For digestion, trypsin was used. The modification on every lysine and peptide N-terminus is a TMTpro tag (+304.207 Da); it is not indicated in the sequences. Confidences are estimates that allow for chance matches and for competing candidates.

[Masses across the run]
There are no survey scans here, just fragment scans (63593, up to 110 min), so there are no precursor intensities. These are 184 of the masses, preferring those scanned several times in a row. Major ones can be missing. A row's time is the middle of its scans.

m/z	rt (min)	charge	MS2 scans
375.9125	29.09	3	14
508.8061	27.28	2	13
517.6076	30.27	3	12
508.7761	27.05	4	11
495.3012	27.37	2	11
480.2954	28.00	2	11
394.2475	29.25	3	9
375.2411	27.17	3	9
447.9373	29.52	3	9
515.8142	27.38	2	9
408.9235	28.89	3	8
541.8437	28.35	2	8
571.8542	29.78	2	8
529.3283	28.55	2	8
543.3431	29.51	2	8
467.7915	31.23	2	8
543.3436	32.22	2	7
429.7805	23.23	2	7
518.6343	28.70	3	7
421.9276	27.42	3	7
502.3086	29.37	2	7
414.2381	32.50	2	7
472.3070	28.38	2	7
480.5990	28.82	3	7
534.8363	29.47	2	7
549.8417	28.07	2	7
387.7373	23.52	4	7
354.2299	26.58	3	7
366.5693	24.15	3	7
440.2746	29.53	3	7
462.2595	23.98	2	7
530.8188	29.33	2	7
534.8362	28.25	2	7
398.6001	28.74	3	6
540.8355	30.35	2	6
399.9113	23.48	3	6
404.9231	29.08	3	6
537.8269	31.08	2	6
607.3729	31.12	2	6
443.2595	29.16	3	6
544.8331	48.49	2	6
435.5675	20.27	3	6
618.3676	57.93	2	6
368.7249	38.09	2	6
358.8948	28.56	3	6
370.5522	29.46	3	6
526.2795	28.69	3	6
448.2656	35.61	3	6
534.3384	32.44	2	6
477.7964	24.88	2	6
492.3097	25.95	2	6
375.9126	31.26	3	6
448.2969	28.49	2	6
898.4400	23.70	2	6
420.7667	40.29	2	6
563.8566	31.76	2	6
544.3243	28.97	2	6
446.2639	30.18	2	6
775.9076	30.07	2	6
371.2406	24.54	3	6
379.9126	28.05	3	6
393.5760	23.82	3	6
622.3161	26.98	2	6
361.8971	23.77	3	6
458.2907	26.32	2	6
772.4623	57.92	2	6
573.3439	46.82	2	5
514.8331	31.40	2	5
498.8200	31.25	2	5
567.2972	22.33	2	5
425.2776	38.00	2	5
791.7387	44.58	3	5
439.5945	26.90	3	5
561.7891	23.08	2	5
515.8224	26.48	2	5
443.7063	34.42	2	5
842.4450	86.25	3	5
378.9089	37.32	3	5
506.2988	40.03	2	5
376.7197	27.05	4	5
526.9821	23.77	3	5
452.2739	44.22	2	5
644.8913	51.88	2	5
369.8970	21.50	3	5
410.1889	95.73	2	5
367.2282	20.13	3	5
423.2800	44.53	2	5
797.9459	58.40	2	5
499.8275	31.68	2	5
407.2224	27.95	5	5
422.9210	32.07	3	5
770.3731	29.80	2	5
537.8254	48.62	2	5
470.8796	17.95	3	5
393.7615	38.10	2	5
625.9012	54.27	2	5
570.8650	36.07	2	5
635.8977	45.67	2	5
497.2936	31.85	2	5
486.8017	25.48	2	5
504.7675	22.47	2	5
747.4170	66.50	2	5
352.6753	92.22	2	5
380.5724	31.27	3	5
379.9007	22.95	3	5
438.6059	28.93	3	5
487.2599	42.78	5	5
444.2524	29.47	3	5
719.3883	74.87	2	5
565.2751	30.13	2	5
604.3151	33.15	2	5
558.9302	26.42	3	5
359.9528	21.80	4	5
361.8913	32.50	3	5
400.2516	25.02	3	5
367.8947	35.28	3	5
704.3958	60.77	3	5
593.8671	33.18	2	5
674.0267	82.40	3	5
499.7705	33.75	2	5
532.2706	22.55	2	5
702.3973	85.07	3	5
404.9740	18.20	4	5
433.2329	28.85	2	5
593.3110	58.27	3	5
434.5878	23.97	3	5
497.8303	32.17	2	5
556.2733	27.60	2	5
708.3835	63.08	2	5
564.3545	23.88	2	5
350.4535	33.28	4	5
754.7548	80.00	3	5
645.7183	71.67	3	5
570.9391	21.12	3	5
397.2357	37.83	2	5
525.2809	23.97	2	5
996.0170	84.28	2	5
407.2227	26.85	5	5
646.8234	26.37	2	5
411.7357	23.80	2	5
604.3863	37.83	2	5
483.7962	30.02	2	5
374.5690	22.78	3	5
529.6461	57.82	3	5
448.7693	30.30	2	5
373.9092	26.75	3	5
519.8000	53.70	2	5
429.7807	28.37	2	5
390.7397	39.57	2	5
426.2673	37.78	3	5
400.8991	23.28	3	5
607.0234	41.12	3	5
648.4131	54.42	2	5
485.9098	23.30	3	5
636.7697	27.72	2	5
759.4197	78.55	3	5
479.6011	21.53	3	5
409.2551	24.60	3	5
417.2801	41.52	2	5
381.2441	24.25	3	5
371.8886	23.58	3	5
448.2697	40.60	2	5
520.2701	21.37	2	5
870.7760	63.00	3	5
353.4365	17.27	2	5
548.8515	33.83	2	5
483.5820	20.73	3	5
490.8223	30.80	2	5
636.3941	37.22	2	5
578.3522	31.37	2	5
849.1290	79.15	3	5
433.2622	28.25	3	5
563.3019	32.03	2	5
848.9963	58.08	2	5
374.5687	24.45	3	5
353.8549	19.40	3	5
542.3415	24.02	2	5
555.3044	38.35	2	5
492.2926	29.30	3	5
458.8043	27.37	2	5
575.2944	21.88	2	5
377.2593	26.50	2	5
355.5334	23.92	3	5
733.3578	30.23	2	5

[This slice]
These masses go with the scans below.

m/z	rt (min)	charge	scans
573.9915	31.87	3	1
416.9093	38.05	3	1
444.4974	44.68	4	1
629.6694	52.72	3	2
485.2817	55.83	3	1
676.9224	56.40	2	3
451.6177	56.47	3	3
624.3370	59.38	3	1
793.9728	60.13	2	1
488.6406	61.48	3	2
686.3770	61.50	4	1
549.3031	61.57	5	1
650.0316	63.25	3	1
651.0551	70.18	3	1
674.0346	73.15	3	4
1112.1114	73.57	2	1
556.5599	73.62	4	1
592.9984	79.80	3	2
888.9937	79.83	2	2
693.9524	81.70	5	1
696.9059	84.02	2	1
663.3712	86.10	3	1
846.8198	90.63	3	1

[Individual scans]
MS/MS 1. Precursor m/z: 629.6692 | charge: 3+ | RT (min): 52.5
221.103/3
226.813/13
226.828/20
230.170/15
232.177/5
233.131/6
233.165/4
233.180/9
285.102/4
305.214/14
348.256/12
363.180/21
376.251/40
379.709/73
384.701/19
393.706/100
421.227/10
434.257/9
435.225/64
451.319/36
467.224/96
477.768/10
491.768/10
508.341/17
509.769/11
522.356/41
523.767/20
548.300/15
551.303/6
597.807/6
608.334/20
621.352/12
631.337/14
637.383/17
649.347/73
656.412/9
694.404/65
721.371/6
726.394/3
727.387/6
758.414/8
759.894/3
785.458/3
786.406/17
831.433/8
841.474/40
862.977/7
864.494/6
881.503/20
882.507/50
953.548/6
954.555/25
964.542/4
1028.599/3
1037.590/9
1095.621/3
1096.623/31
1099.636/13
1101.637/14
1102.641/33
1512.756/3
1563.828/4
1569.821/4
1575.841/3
Annotation: y1+ 451.319, y2+ 522.356, y3+ 637.383, y4+ 694.404, y5+ 841.474, y6+ 954.555, y7++ 551.303, b1+ 434.257, b2+ 548.300, b3+ 649.347, b4+ 786.406, b4++ 393.706, b5++ 467.224, b6++ 523.767, y7-CH4SO+ 1037.590, b3-H2O+ 631.337, b4-H2O++ 384.701, a3+ 621.352, a4+ 758.414, prec-CH4SO+++ 608.334, internal HM[Oxidation] 285.102, tag ion 305.214
Peptide matches:
1. ENTHM[Oxidation]LFGDAK (prob. 99%)

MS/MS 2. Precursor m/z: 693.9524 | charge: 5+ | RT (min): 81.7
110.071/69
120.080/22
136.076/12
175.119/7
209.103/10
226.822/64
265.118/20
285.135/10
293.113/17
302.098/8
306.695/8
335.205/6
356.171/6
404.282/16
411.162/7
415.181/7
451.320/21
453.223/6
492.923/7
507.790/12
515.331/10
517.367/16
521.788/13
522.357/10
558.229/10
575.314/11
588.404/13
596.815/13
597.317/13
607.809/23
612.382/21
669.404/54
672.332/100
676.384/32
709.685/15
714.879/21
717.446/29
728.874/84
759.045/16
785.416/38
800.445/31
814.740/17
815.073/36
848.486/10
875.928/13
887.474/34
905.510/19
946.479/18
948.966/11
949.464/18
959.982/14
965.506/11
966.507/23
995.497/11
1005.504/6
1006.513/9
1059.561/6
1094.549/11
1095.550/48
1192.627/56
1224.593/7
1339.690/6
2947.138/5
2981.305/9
Annotation: y1+ 175.119, y4+ 515.331, y5+ 612.382, y5++ 306.695, y6+ 669.404, y6++ 335.205, y7+ 800.445, y8+ 887.474, y11+ 1192.627, y11++ 596.815, y12+ 1339.690, y13+++ 492.923, y17++ 948.966, y18++ 1005.504, b1+ 404.282, b2+ 517.367, b3+ 588.404, b4+ 717.446, b5+ 848.486, b6+ 905.510, b7++ 521.788, b9++ 607.809, b10++ 672.332, b11++ 728.874, b12++ 785.416, b15++ 959.982, b16++ 995.497, b17+++ 709.685, b20+++ 814.740, internal AH 209.103, internal HF 285.135, internal GDE 302.098, internal AHF 356.171, internal SDAH 411.162, internal GDEI 415.181, internal AHFP 453.223, imm. H 110.071, imm. F 120.080, y11++ isotope 597.317, b20+++ isotope 815.073, y17++ isotope 949.464
Peptide matches:
1. VLAEMGHGDEIIFSDAHFPAHSMGPQVIR (prob. 99%)

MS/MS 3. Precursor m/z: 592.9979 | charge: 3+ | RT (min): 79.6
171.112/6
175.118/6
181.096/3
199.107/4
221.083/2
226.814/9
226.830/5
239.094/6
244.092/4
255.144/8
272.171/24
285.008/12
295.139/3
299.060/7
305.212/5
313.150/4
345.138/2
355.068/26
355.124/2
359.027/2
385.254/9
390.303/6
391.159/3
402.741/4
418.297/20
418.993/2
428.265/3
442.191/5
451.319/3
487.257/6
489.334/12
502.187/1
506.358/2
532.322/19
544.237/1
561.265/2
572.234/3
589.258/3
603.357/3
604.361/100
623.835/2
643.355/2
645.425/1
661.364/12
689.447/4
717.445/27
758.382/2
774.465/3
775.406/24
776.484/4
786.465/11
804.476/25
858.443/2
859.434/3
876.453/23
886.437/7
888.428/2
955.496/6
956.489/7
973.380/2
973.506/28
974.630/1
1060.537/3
Annotation: y1+ 175.118, y2+ 272.171, y3+ 385.254, y4+ 532.322, y5+ 661.364, y6+ 775.406, y7+ 876.453, y8+ 973.506, y8++ 487.257, y9+ 1060.537, b1+ 418.297, b2+ 489.334, b3+ 604.361, b4+ 717.445, b5+ 804.476, y2-NH3+ 255.144, y5-H2O+ 643.355, y6-NH3+ 758.382, y7-H2O+ 858.443, y7-NH3+ 859.434, y8-H2O+ 955.496, b5-H2O+ 786.465, a1+ 390.303, a4+ 689.447, a5+ 776.484, internal PT-CO 171.112, internal PT-H2O 181.096, internal PT 199.107, internal NE 244.092, internal PTN-H2O 295.139, internal PTN 313.150, internal TNE 345.138, internal NEF 391.159, internal PTNE 442.191, internal PTNEF 589.258, tag ion 305.212
Peptide matches:
1. IADLSPTNEFIPR (prob. 99%)

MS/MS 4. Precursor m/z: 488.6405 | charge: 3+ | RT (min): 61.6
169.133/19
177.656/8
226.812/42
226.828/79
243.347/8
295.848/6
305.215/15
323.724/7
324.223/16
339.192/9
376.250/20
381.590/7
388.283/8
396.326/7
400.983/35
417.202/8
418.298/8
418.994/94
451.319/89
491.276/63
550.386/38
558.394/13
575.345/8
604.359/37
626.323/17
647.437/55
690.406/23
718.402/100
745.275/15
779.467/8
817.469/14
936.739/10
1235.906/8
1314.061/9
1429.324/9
Annotation: y1+ 451.319, y2+ 550.386, y3+ 647.437, y3++ 324.223, b1+ 376.250, b2+ 491.276, b3+ 604.359, b4+ 718.402, b5+ 817.469, a4+ 690.406, tag ion 305.215
Peptide matches:
1. ADLNVPVK (prob. 99%)

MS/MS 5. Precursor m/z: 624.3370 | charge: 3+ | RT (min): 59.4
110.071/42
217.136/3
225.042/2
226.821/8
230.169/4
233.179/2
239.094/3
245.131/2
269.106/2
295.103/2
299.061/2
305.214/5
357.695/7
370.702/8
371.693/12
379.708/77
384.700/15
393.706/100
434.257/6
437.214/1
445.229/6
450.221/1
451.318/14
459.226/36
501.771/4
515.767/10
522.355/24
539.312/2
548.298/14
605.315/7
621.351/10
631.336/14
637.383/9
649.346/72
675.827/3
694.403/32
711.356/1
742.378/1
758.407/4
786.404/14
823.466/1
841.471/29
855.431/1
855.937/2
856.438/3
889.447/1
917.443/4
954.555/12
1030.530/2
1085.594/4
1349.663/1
Against scan 1, the neutral mass is about 16.00 Da lighter. The peaks in common include that scan's b4+, b4++, y1+, y2+, y3+, y4+, y5+ and y6+. Moved by the same mass, divided by the ion's charge: scan 1's b5++ to 459.226, b6++ to 515.767.
Annotation: y1+ 451.318, y2+ 522.355, y3+ 637.383, y4+ 694.403, y5+ 841.471, y6+ 954.555, y7+ 1085.594, b1+ 434.257, b2+ 548.298, b3+ 649.346, b4+ 786.404, b4++ 393.706, b5+ 917.443, b5++ 459.226, b6+ 1030.530, b6++ 515.767, y5-H2O+ 823.466, b3-H2O+ 631.336, b4-H2O++ 384.700, b5-H2O++ 450.221, a3+ 621.351, a4+ 758.407, a5+ 889.447, internal ML-CO 217.136, internal ML 245.131, internal HM 269.106, imm. H 110.071, tag ion 305.214
Peptide matches:
1. ENTHMLFGDAK (prob. 99%)

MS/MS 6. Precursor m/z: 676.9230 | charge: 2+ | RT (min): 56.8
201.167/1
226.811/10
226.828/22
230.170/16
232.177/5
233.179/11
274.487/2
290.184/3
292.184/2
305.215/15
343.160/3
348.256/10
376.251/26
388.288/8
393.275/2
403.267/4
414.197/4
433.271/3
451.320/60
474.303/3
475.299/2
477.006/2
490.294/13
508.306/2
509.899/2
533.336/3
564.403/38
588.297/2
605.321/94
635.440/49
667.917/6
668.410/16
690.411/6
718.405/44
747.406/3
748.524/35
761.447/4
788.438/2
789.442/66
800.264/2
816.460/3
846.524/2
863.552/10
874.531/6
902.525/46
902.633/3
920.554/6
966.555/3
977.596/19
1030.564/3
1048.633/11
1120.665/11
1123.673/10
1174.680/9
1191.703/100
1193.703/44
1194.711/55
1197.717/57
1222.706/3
Annotation: y1+ 451.320, y2+ 564.403, y3+ 635.440, y4+ 748.524, y5+ 863.552, y6+ 977.596, b1+ 376.251, b2+ 490.294, b3+ 605.321, b4+ 718.405, b5+ 789.442, b6+ 902.525, y5-NH3+ 846.524, b3-NH3+ 588.297, a1+ 348.256, a4+ 690.411, a5+ 761.447, a6+ 874.531, prec-H2O++ 667.917, prec-NH3++ 668.410, internal NDI 343.160, internal NDIA 414.197, tag ion 305.215
Peptide matches:
1. ANDIALK (prob. 99%)

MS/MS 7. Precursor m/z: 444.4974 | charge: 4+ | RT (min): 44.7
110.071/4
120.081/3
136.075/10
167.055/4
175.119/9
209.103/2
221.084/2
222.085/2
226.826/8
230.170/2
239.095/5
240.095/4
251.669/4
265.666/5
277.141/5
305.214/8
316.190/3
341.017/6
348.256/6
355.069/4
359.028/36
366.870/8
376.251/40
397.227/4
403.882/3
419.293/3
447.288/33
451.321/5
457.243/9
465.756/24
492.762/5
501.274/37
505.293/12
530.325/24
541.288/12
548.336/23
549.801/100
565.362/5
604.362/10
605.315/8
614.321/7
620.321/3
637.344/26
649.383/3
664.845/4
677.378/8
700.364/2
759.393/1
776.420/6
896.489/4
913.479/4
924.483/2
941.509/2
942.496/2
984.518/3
Annotation: y1+ 175.119, y5+ 637.344, y6++ 397.227, y7++ 465.756, y8++ 501.274, y9++ 549.801, y9+++ 366.870, y10++ 614.321, y11++ 664.845, y12++ 700.364, b1+ 376.251, b2+ 447.288, b3+ 548.336, b4+ 677.378, y5-NH3+ 620.321, y6-NH3+ 776.420, y7-NH3+ 913.479, y7-NH3++ 457.243, y8-NH3+ 984.518, y8-NH3++ 492.762, y9-NH3++ 541.288, y10-H2O++ 605.315, b3-H2O+ 530.325, a1+ 348.256, a2+ 419.293, a4+ 649.383, internal AH 209.103, imm. H 110.071, imm. F 120.081, tag ion 305.214
Peptide matches:
1. AATEPAHRPAFFR (prob. 99%)

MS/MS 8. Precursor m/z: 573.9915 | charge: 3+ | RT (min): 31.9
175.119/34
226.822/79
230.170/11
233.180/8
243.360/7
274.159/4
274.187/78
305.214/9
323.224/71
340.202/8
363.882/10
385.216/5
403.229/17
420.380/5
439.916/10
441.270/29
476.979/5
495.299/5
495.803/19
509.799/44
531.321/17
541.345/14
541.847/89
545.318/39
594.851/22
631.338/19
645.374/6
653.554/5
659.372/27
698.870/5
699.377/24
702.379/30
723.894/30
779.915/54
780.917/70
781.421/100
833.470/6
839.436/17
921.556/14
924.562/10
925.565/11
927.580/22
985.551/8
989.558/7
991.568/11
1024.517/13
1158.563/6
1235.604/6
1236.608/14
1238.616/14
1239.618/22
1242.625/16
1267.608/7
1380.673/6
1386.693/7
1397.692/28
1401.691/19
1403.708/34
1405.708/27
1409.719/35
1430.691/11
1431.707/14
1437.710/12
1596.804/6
Annotation: none made
Peptide matches: unassigned

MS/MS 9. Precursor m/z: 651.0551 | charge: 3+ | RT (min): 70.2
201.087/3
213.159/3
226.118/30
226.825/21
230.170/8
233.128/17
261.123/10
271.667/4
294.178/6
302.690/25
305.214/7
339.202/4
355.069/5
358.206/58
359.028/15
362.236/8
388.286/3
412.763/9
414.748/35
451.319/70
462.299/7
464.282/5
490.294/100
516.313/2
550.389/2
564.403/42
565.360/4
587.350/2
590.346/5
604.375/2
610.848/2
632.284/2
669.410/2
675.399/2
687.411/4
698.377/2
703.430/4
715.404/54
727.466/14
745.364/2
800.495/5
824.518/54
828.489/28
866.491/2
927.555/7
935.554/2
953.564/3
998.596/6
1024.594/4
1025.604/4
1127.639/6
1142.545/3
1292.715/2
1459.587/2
Annotation: y1+ 451.319, y2+ 564.403, y3+ 727.466, y4+ 824.518, y4++ 412.763, y5+ 953.564, y6+ 1024.594, b1+ 362.236, b2+ 490.294, b3+ 587.350, b4+ 715.404, b5+ 828.489, b6+ 927.555, b7+ 998.596, b8+ 1127.639, y5-H2O+ 935.554, b4-NH3+ 698.377, a2+ 462.299, a4+ 687.411, a5+ 800.495, internal AE 201.087, internal LV 213.159, internal QP 226.118, internal PY-CO 233.128, internal PY 261.123, internal PQL 339.202, tag ion 305.214, y6+ isotope 1025.604
Peptide matches:
1. GQPQLVAEPYLK (prob. 99%)

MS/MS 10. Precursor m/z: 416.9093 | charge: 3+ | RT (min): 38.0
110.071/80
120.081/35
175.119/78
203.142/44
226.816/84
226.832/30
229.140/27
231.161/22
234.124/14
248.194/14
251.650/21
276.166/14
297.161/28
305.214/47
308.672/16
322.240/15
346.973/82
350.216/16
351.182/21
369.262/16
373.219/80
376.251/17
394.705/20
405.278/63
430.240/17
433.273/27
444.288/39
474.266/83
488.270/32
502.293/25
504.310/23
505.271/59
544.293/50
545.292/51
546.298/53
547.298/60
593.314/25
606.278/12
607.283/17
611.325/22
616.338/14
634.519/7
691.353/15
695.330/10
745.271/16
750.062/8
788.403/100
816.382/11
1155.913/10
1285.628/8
Annotation: y1+ 175.119, y5+ 505.271, y6+ 691.353, y7+ 788.403, y7++ 394.705, b1++ 231.161, b6++ 488.270, tag ion 305.214
Peptide matches:
1. RPWSGSVR (prob. 85%)

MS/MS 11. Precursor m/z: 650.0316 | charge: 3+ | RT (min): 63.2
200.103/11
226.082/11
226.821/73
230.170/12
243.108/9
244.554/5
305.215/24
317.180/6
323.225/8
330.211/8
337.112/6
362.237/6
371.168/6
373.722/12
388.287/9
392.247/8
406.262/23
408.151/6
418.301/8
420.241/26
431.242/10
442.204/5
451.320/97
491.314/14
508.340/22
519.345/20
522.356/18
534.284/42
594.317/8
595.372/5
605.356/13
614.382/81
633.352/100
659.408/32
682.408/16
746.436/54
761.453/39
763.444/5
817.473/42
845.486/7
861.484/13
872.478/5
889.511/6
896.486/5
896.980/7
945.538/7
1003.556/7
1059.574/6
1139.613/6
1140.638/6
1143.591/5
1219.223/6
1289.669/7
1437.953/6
Annotation: y1+ 451.320, y2+ 614.382, y3+ 761.453, y4+ 889.511, y5+ 1003.556, b1+ 420.241, b2+ 534.284, b3+ 633.352, b4+ 746.436, b5+ 817.473, b6+ 945.538, b7+ 1059.574, y4-NH3+ 872.478, a1+ 392.247, a3+ 605.356, internal AQ 200.103, internal QN 243.108, internal QNQ 371.168, internal AQNQ 442.204, tag ion 305.215
Peptide matches:
1. N[Deamidated]NVIAQNQFYK (prob. 95%)

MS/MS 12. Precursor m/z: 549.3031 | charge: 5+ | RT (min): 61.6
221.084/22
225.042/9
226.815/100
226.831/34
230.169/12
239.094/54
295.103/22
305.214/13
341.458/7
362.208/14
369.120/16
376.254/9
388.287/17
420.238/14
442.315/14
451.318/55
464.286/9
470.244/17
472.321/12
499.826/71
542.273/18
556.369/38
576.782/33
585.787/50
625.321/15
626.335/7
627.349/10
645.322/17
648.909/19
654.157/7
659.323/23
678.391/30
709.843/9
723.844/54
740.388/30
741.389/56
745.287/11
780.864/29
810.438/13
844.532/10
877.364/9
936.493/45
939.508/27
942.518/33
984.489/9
Annotation: y1+ 451.318, y2++ 442.315, y3++ 499.826, y4++ 556.369, y6++ 648.909, b3++ 362.208, b5++ 470.244, b7++ 542.273, b8++ 585.787, b9++ 659.323, b10++ 723.844, b11++ 780.864, b8-H2O++ 576.782, tag ion 305.214
Peptide matches:
1. RFDTDSGSFENAIDKK (prob. 99%)

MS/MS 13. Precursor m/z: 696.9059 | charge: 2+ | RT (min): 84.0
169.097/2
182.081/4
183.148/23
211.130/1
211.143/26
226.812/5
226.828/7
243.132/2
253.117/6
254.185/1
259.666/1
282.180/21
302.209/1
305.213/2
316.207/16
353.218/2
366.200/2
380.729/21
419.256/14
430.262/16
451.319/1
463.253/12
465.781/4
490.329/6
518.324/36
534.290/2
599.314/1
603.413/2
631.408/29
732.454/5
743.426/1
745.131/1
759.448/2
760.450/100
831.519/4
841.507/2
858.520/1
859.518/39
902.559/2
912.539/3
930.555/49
Annotation: y1+ 182.081, y2+ 253.117, y3+ 366.200, y4+ 463.253, y5+ 534.290, b1+ 419.256, b2+ 518.324, b3+ 631.408, b4+ 760.450, b5+ 859.518, b6+ 930.555, b4-NH3+ 743.426, b5-H2O+ 841.507, b6-H2O+ 912.539, a2+ 490.329, a3+ 603.413, a4+ 732.454, a5+ 831.519, a6+ 902.559, internal AP 169.097, internal PL-CO 183.148, internal PL 211.143, internal IE 243.132, internal APL 282.180, internal APLA 353.218, tag ion 305.213
Peptide matches:
1. NVIEVAPLAY (prob. 99%)

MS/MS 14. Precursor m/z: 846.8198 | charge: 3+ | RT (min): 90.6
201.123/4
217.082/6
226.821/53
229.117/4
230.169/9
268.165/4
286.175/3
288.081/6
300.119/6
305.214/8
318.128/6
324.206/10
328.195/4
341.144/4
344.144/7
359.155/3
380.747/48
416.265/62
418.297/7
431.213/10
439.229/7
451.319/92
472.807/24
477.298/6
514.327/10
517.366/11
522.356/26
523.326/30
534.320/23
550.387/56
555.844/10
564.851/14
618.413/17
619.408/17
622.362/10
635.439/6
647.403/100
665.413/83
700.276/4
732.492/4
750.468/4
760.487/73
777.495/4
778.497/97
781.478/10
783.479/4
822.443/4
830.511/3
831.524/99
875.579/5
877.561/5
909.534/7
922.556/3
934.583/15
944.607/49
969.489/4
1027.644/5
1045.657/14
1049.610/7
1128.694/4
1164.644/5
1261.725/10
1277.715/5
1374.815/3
Annotation: y1+ 451.319, y2+ 550.387, y3+ 665.413, y4+ 778.497, y5+ 877.561, y6+ 934.583, y7+ 1049.610, y8+ 1164.644, y9+ 1277.715, b2+ 477.298, b3+ 534.320, b4+ 647.403, b5+ 760.487, b6+ 831.524, b7+ 944.607, b8+ 1045.657, b10+ 1261.725, b11+ 1374.815, y3-H2O++ 324.206, y4-H2O++ 380.747, b8-H2O+ 1027.644, b9-H2O+ 1128.694, a4+ 619.408, a5+ 732.492, internal DL-CO 201.123, internal TD 217.082, internal DL 229.117, internal ALT-H2O 268.165, internal ALT 286.175, internal DDG 288.081, internal TTD-H2O 300.119, internal TTD 318.128, internal DLD 344.144, internal LTTD 431.213, tag ion 305.214
Peptide matches:
1. TAGIIALTTDLDDGVIDVK (prob. 99%)
Likely also present: LVTYQTDANGQPVNQILVEAATDIAK, 4+, precursor 845.97. Ions: b2+ 517.366, y2+ 522.356, b3+ 618.413, y3+ 635.439, y4+ 750.468, b4+ 781.478, b5+ 909.534, y6+ 922.556

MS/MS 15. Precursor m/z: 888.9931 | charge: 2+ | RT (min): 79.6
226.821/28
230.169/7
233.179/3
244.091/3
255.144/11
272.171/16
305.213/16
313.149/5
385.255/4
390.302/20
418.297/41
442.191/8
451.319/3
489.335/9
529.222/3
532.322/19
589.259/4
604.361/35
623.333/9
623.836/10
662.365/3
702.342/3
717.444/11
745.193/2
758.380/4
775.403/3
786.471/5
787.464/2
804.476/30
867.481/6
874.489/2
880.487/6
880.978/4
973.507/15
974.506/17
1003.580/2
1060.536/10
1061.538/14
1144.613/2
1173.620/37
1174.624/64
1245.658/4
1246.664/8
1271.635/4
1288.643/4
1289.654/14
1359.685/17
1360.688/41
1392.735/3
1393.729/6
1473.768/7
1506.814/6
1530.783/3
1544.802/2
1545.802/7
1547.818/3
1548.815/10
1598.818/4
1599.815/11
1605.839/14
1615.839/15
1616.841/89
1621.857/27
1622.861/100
The same neutral mass as scan 3, at another charge and at about the same time. The peaks in common include scan 3's b4+, b5+, y2+, y3+, y4+, y6+, y8+ and y9+.
Annotation: y2+ 272.171, y3+ 385.255, y4+ 532.322, y6+ 775.403, y8+ 973.507, y9+ 1060.536, y10+ 1173.620, y11+ 1288.643, y12+ 1359.685, b1+ 418.297, b2+ 489.335, b3+ 604.361, b4+ 717.444, b5+ 804.476, b9+ 1245.658, b10+ 1392.735, y2-NH3+ 255.144, y6-NH3+ 758.380, b5-H2O+ 786.471, a1+ 390.302, internal PTN 313.149, internal PTNE 442.191, internal PTNEF 589.259, internal PTNEFI 702.342, tag ion 305.213, y8+ isotope 974.506
Peptide matches:
1. IADLSPTNEFIPR (prob. 99%)

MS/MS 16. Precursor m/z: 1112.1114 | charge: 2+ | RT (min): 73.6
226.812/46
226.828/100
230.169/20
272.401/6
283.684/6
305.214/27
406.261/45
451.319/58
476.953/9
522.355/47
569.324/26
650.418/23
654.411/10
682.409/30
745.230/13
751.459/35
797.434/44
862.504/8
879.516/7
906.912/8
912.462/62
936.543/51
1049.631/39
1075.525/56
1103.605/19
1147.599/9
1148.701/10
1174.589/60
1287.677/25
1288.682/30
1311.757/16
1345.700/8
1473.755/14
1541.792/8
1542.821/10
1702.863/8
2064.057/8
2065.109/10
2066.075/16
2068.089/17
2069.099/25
Annotation: y1+ 451.319, y2+ 522.355, y3+ 650.418, y4+ 751.459, y5+ 879.516, y6+ 936.543, y7+ 1049.631, y8+ 1148.701, y9+ 1311.757, b1+ 406.261, b2+ 569.324, b3+ 682.409, b4+ 797.434, b5+ 912.462, b6+ 1075.525, b7+ 1174.589, b8+ 1287.677, a3+ 654.411, prec-NH3++ 1103.605, tag ion 305.214, b8+ isotope 1288.682
Peptide matches:
1. TYLDDYVIGQTQAK (prob. 99%)

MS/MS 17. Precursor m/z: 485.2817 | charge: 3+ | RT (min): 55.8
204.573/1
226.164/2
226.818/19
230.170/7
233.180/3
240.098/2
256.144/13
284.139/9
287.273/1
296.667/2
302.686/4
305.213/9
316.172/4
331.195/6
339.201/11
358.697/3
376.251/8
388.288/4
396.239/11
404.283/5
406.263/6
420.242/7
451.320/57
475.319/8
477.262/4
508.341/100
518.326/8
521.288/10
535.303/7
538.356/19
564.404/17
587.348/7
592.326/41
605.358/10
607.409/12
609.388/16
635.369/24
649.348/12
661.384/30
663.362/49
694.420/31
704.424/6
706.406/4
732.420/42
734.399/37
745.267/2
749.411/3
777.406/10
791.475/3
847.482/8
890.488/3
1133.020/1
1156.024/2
Annotation: y1+ 451.320, y1++ 226.164, y2+ 508.341, y3+ 694.420, y4+ 791.475, y4++ 396.239, b1+ 406.263, b2+ 535.303, b3+ 592.326, b4+ 663.362, y3-NH3++ 339.201, a4+ 635.369, internal PW-CO 256.144, internal PW 284.139, tag ion 305.213
Peptide matches:
1. TEGAPWGK (prob. 99%)

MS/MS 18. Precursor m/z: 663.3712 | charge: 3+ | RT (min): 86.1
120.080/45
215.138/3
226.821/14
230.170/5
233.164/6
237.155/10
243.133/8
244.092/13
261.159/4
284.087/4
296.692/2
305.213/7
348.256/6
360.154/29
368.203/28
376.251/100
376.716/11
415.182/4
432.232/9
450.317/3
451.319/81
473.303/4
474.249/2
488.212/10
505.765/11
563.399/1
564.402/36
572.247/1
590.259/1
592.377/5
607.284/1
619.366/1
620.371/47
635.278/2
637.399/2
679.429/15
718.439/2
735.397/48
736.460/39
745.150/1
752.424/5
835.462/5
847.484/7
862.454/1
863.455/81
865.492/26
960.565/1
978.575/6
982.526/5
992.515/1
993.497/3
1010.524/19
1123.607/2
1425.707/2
Annotation: y1+ 451.319, y2+ 564.402, y3+ 679.429, y5+ 865.492, y6+ 978.575, b1+ 376.251, b2+ 473.303, b3+ 620.371, b4+ 735.397, b5+ 863.455, b6+ 1010.524, b7+ 1123.607, y4-H2O+ 718.439, y5-H2O+ 847.484, y6-H2O+ 960.565, b6-H2O+ 992.515, b6-NH3+ 993.497, a1+ 348.256, a3+ 592.377, a5+ 835.462, a6+ 982.526, internal LE-CO 215.138, internal FL-CO 233.164, internal LE 243.133, internal DQ 244.092, internal FL 261.159, internal PFD 360.154, internal LEGD 415.182, internal PFDQ 488.212, internal PFDQF 635.278, imm. F 120.080, tag ion 305.213
Peptide matches:
1. APFDQFLEGDIK (prob. 99%)

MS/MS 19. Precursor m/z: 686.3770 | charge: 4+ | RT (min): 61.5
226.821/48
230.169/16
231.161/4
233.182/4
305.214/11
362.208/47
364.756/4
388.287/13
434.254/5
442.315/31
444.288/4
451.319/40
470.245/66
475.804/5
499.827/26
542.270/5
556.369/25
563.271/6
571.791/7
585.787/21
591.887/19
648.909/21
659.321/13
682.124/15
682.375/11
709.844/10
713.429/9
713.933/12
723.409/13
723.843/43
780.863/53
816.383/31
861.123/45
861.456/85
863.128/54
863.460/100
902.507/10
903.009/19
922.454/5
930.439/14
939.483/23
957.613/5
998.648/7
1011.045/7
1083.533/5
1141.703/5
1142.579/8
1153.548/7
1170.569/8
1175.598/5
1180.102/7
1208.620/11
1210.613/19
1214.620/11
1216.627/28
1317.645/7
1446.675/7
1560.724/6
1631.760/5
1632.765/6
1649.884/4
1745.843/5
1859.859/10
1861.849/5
The same neutral mass as scan 12, at another charge and at about the same time. Recurring here: scan 12's b9++, b10++, b11++, y1+, y2++, y3++, y4++ and y6++.
Annotation: y1+ 451.319, y2++ 442.315, y3+ 998.648, y3++ 499.827, y4++ 556.369, y5++ 591.887, y6++ 648.909, y7++ 713.429, y11++ 902.507, b1++ 231.161, b3+ 723.409, b3++ 362.208, b5+ 939.483, b5++ 470.245, b7+ 1083.533, b7++ 542.270, b8+ 1170.569, b8++ 585.787, b9+ 1317.645, b9++ 659.321, b10+ 1446.675, b10++ 723.843, b11+ 1560.724, b11++ 780.863, b12+ 1631.760, b12++ 816.383, b14+ 1859.859, b14++ 930.439, b5-NH3+ 922.454, b8-NH3+ 1153.548, a8+ 1142.579, prec-NH3++++ 682.124, tag ion 305.214, prec-NH3++++ isotope 682.375, y7++ isotope 713.933, y11++ isotope 903.009, b12+ isotope 1632.765
Peptide matches:
1. RFDTDSGSFENAIDKK (prob. 99%)

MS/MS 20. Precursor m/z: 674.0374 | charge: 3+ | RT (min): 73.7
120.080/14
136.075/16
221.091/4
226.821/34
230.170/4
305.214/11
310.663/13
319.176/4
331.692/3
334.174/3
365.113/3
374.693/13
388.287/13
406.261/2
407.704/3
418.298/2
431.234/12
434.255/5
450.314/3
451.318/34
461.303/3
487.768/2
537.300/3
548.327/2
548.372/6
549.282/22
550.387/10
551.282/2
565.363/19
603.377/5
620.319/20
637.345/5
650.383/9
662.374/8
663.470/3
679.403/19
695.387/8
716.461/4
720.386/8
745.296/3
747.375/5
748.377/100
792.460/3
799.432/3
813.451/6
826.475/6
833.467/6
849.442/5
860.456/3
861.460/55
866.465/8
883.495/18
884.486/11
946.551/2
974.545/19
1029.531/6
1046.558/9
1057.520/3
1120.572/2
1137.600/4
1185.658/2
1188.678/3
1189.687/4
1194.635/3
Annotation: y1+ 451.318, y2+ 565.363, y3+ 679.403, y4+ 826.475, y5+ 883.495, y6+ 1046.558, b1+ 434.255, b2+ 549.282, b3+ 620.319, b4+ 748.377, b5+ 861.460, b6+ 974.545, b7+ 1137.600, b8+ 1194.635, y3-NH3+ 662.374, y3-NH3++ 331.692, y5-NH3+ 866.465, y6-NH3+ 1029.531, b7-NH3+ 1120.572, a1+ 406.261, a4+ 720.386, a5+ 833.467, a6+ 946.551, internal YG 221.091, internal LYG 334.174, imm. F 120.080, imm. Y 136.075, tag ion 305.214
Peptide matches:
1. EDAQLLYGFNNK (prob. 99%)

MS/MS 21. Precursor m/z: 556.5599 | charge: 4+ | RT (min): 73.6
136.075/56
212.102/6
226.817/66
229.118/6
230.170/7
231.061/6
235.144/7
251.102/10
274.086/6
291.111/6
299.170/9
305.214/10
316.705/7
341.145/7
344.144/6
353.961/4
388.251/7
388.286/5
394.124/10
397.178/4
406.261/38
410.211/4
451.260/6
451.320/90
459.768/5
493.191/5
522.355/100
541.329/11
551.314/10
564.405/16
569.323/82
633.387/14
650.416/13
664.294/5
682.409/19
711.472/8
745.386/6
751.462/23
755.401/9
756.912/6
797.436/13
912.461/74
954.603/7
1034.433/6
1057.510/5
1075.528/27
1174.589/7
The same neutral mass as scan 16, at another charge and at about the same time. Recurring here: that scan's b4+, b5+, b6+, b7+, y1+, y2+, y3+ and y4+.
Annotation: y1+ 451.320, y2+ 522.355, y3+ 650.416, y4+ 751.462, b1+ 406.261, b2+ 569.323, b3+ 682.409, b4+ 797.436, b5+ 912.461, b6+ 1075.528, b7+ 1174.589, y3-NH3+ 633.387, y6-H2O++ 459.768, b2-H2O+ 551.314, b6-H2O+ 1057.510, a2+ 541.329, internal LD 229.118, internal DD 231.061, internal IGQ 299.170, internal LDD 344.144, internal DDY 394.124, internal DDYV 493.191, imm. Y 136.075, tag ion 305.214
Peptide matches:
1. TYLDDYVIGQTQAK (prob. 99%)

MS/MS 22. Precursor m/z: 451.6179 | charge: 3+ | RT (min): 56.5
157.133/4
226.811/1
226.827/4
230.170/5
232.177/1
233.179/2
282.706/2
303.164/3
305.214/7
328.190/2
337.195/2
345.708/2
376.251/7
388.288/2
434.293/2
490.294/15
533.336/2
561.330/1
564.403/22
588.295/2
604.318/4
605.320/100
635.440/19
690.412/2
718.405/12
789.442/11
The same neutral mass as scan 6, in a different charge state and at about the same time. Shared peaks include that scan's b1+, b2+, b3+, b4+, b5+, y2+ and y3+.
Annotation: y2+ 564.403, y2++ 282.706, y3+ 635.440, b1+ 376.251, b2+ 490.294, b3+ 605.320, b4+ 718.405, b5+ 789.442, y1-NH3+ 434.293, b3-NH3+ 588.295, a4+ 690.412, tag ion 305.214
Peptide matches:
1. ANDIALK (prob. 98%)

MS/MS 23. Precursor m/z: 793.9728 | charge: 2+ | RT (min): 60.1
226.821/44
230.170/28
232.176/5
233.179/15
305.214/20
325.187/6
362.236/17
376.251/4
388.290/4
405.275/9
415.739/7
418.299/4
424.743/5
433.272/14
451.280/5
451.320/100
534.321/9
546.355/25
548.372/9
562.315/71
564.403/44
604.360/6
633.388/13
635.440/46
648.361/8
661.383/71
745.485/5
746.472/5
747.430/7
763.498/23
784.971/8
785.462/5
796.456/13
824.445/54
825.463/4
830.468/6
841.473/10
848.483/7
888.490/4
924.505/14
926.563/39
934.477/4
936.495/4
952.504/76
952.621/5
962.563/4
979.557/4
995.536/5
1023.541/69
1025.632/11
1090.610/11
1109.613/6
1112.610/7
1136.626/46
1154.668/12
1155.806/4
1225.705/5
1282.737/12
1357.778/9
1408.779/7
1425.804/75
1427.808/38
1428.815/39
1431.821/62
Annotation: y1+ 451.320, y2+ 564.403, y3+ 635.440, y4+ 763.498, y5+ 926.563, y6+ 1025.632, y7+ 1154.668, y8+ 1225.705, b1+ 362.236, b2+ 433.272, b3+ 562.315, b4+ 661.383, b5+ 824.445, b6+ 952.504, b7+ 1023.541, b8+ 1136.626, y4-H2O+ 745.485, y4-NH3+ 746.472, a2+ 405.275, a3+ 534.321, a4+ 633.388, a5+ 796.456, a6+ 924.505, prec-H2O++ 784.971, prec-NH3++ 785.462, tag ion 305.214
Peptide matches:
1. GAEVYQAIK (prob. 99%)

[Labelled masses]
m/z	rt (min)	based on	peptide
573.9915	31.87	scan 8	unknown
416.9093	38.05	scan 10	RPWSGSVR
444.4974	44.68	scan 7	AATEPAHRPAFFR
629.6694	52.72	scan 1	ENTHM[Oxidation]LFGDAK
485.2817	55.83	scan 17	TEGAPWGK
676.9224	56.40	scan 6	ANDIALK
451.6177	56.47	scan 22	ANDIALK
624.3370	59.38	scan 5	ENTHMLFGDAK
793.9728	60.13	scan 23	GAEVYQAIK
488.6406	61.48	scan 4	ADLNVPVK
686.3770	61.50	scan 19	RFDTDSGSFENAIDKK
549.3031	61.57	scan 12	RFDTDSGSFENAIDKK
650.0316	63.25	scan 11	N[Deamidated]NVIAQNQFYK
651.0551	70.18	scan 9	GQPQLVAEPYLK
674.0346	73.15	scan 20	EDAQLLYGFNNK
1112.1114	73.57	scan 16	TYLDDYVIGQTQAK
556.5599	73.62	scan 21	TYLDDYVIGQTQAK
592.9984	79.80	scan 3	IADLSPTNEFIPR
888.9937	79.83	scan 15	IADLSPTNEFIPR
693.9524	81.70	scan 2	VLAEMGHGDEIIFSDAHFPAHSMGPQVIR
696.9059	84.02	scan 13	NVIEVAPLAY
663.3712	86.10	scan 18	APFDQFLEGDIK
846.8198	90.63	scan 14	TAGIIALTTDLDDGVIDVK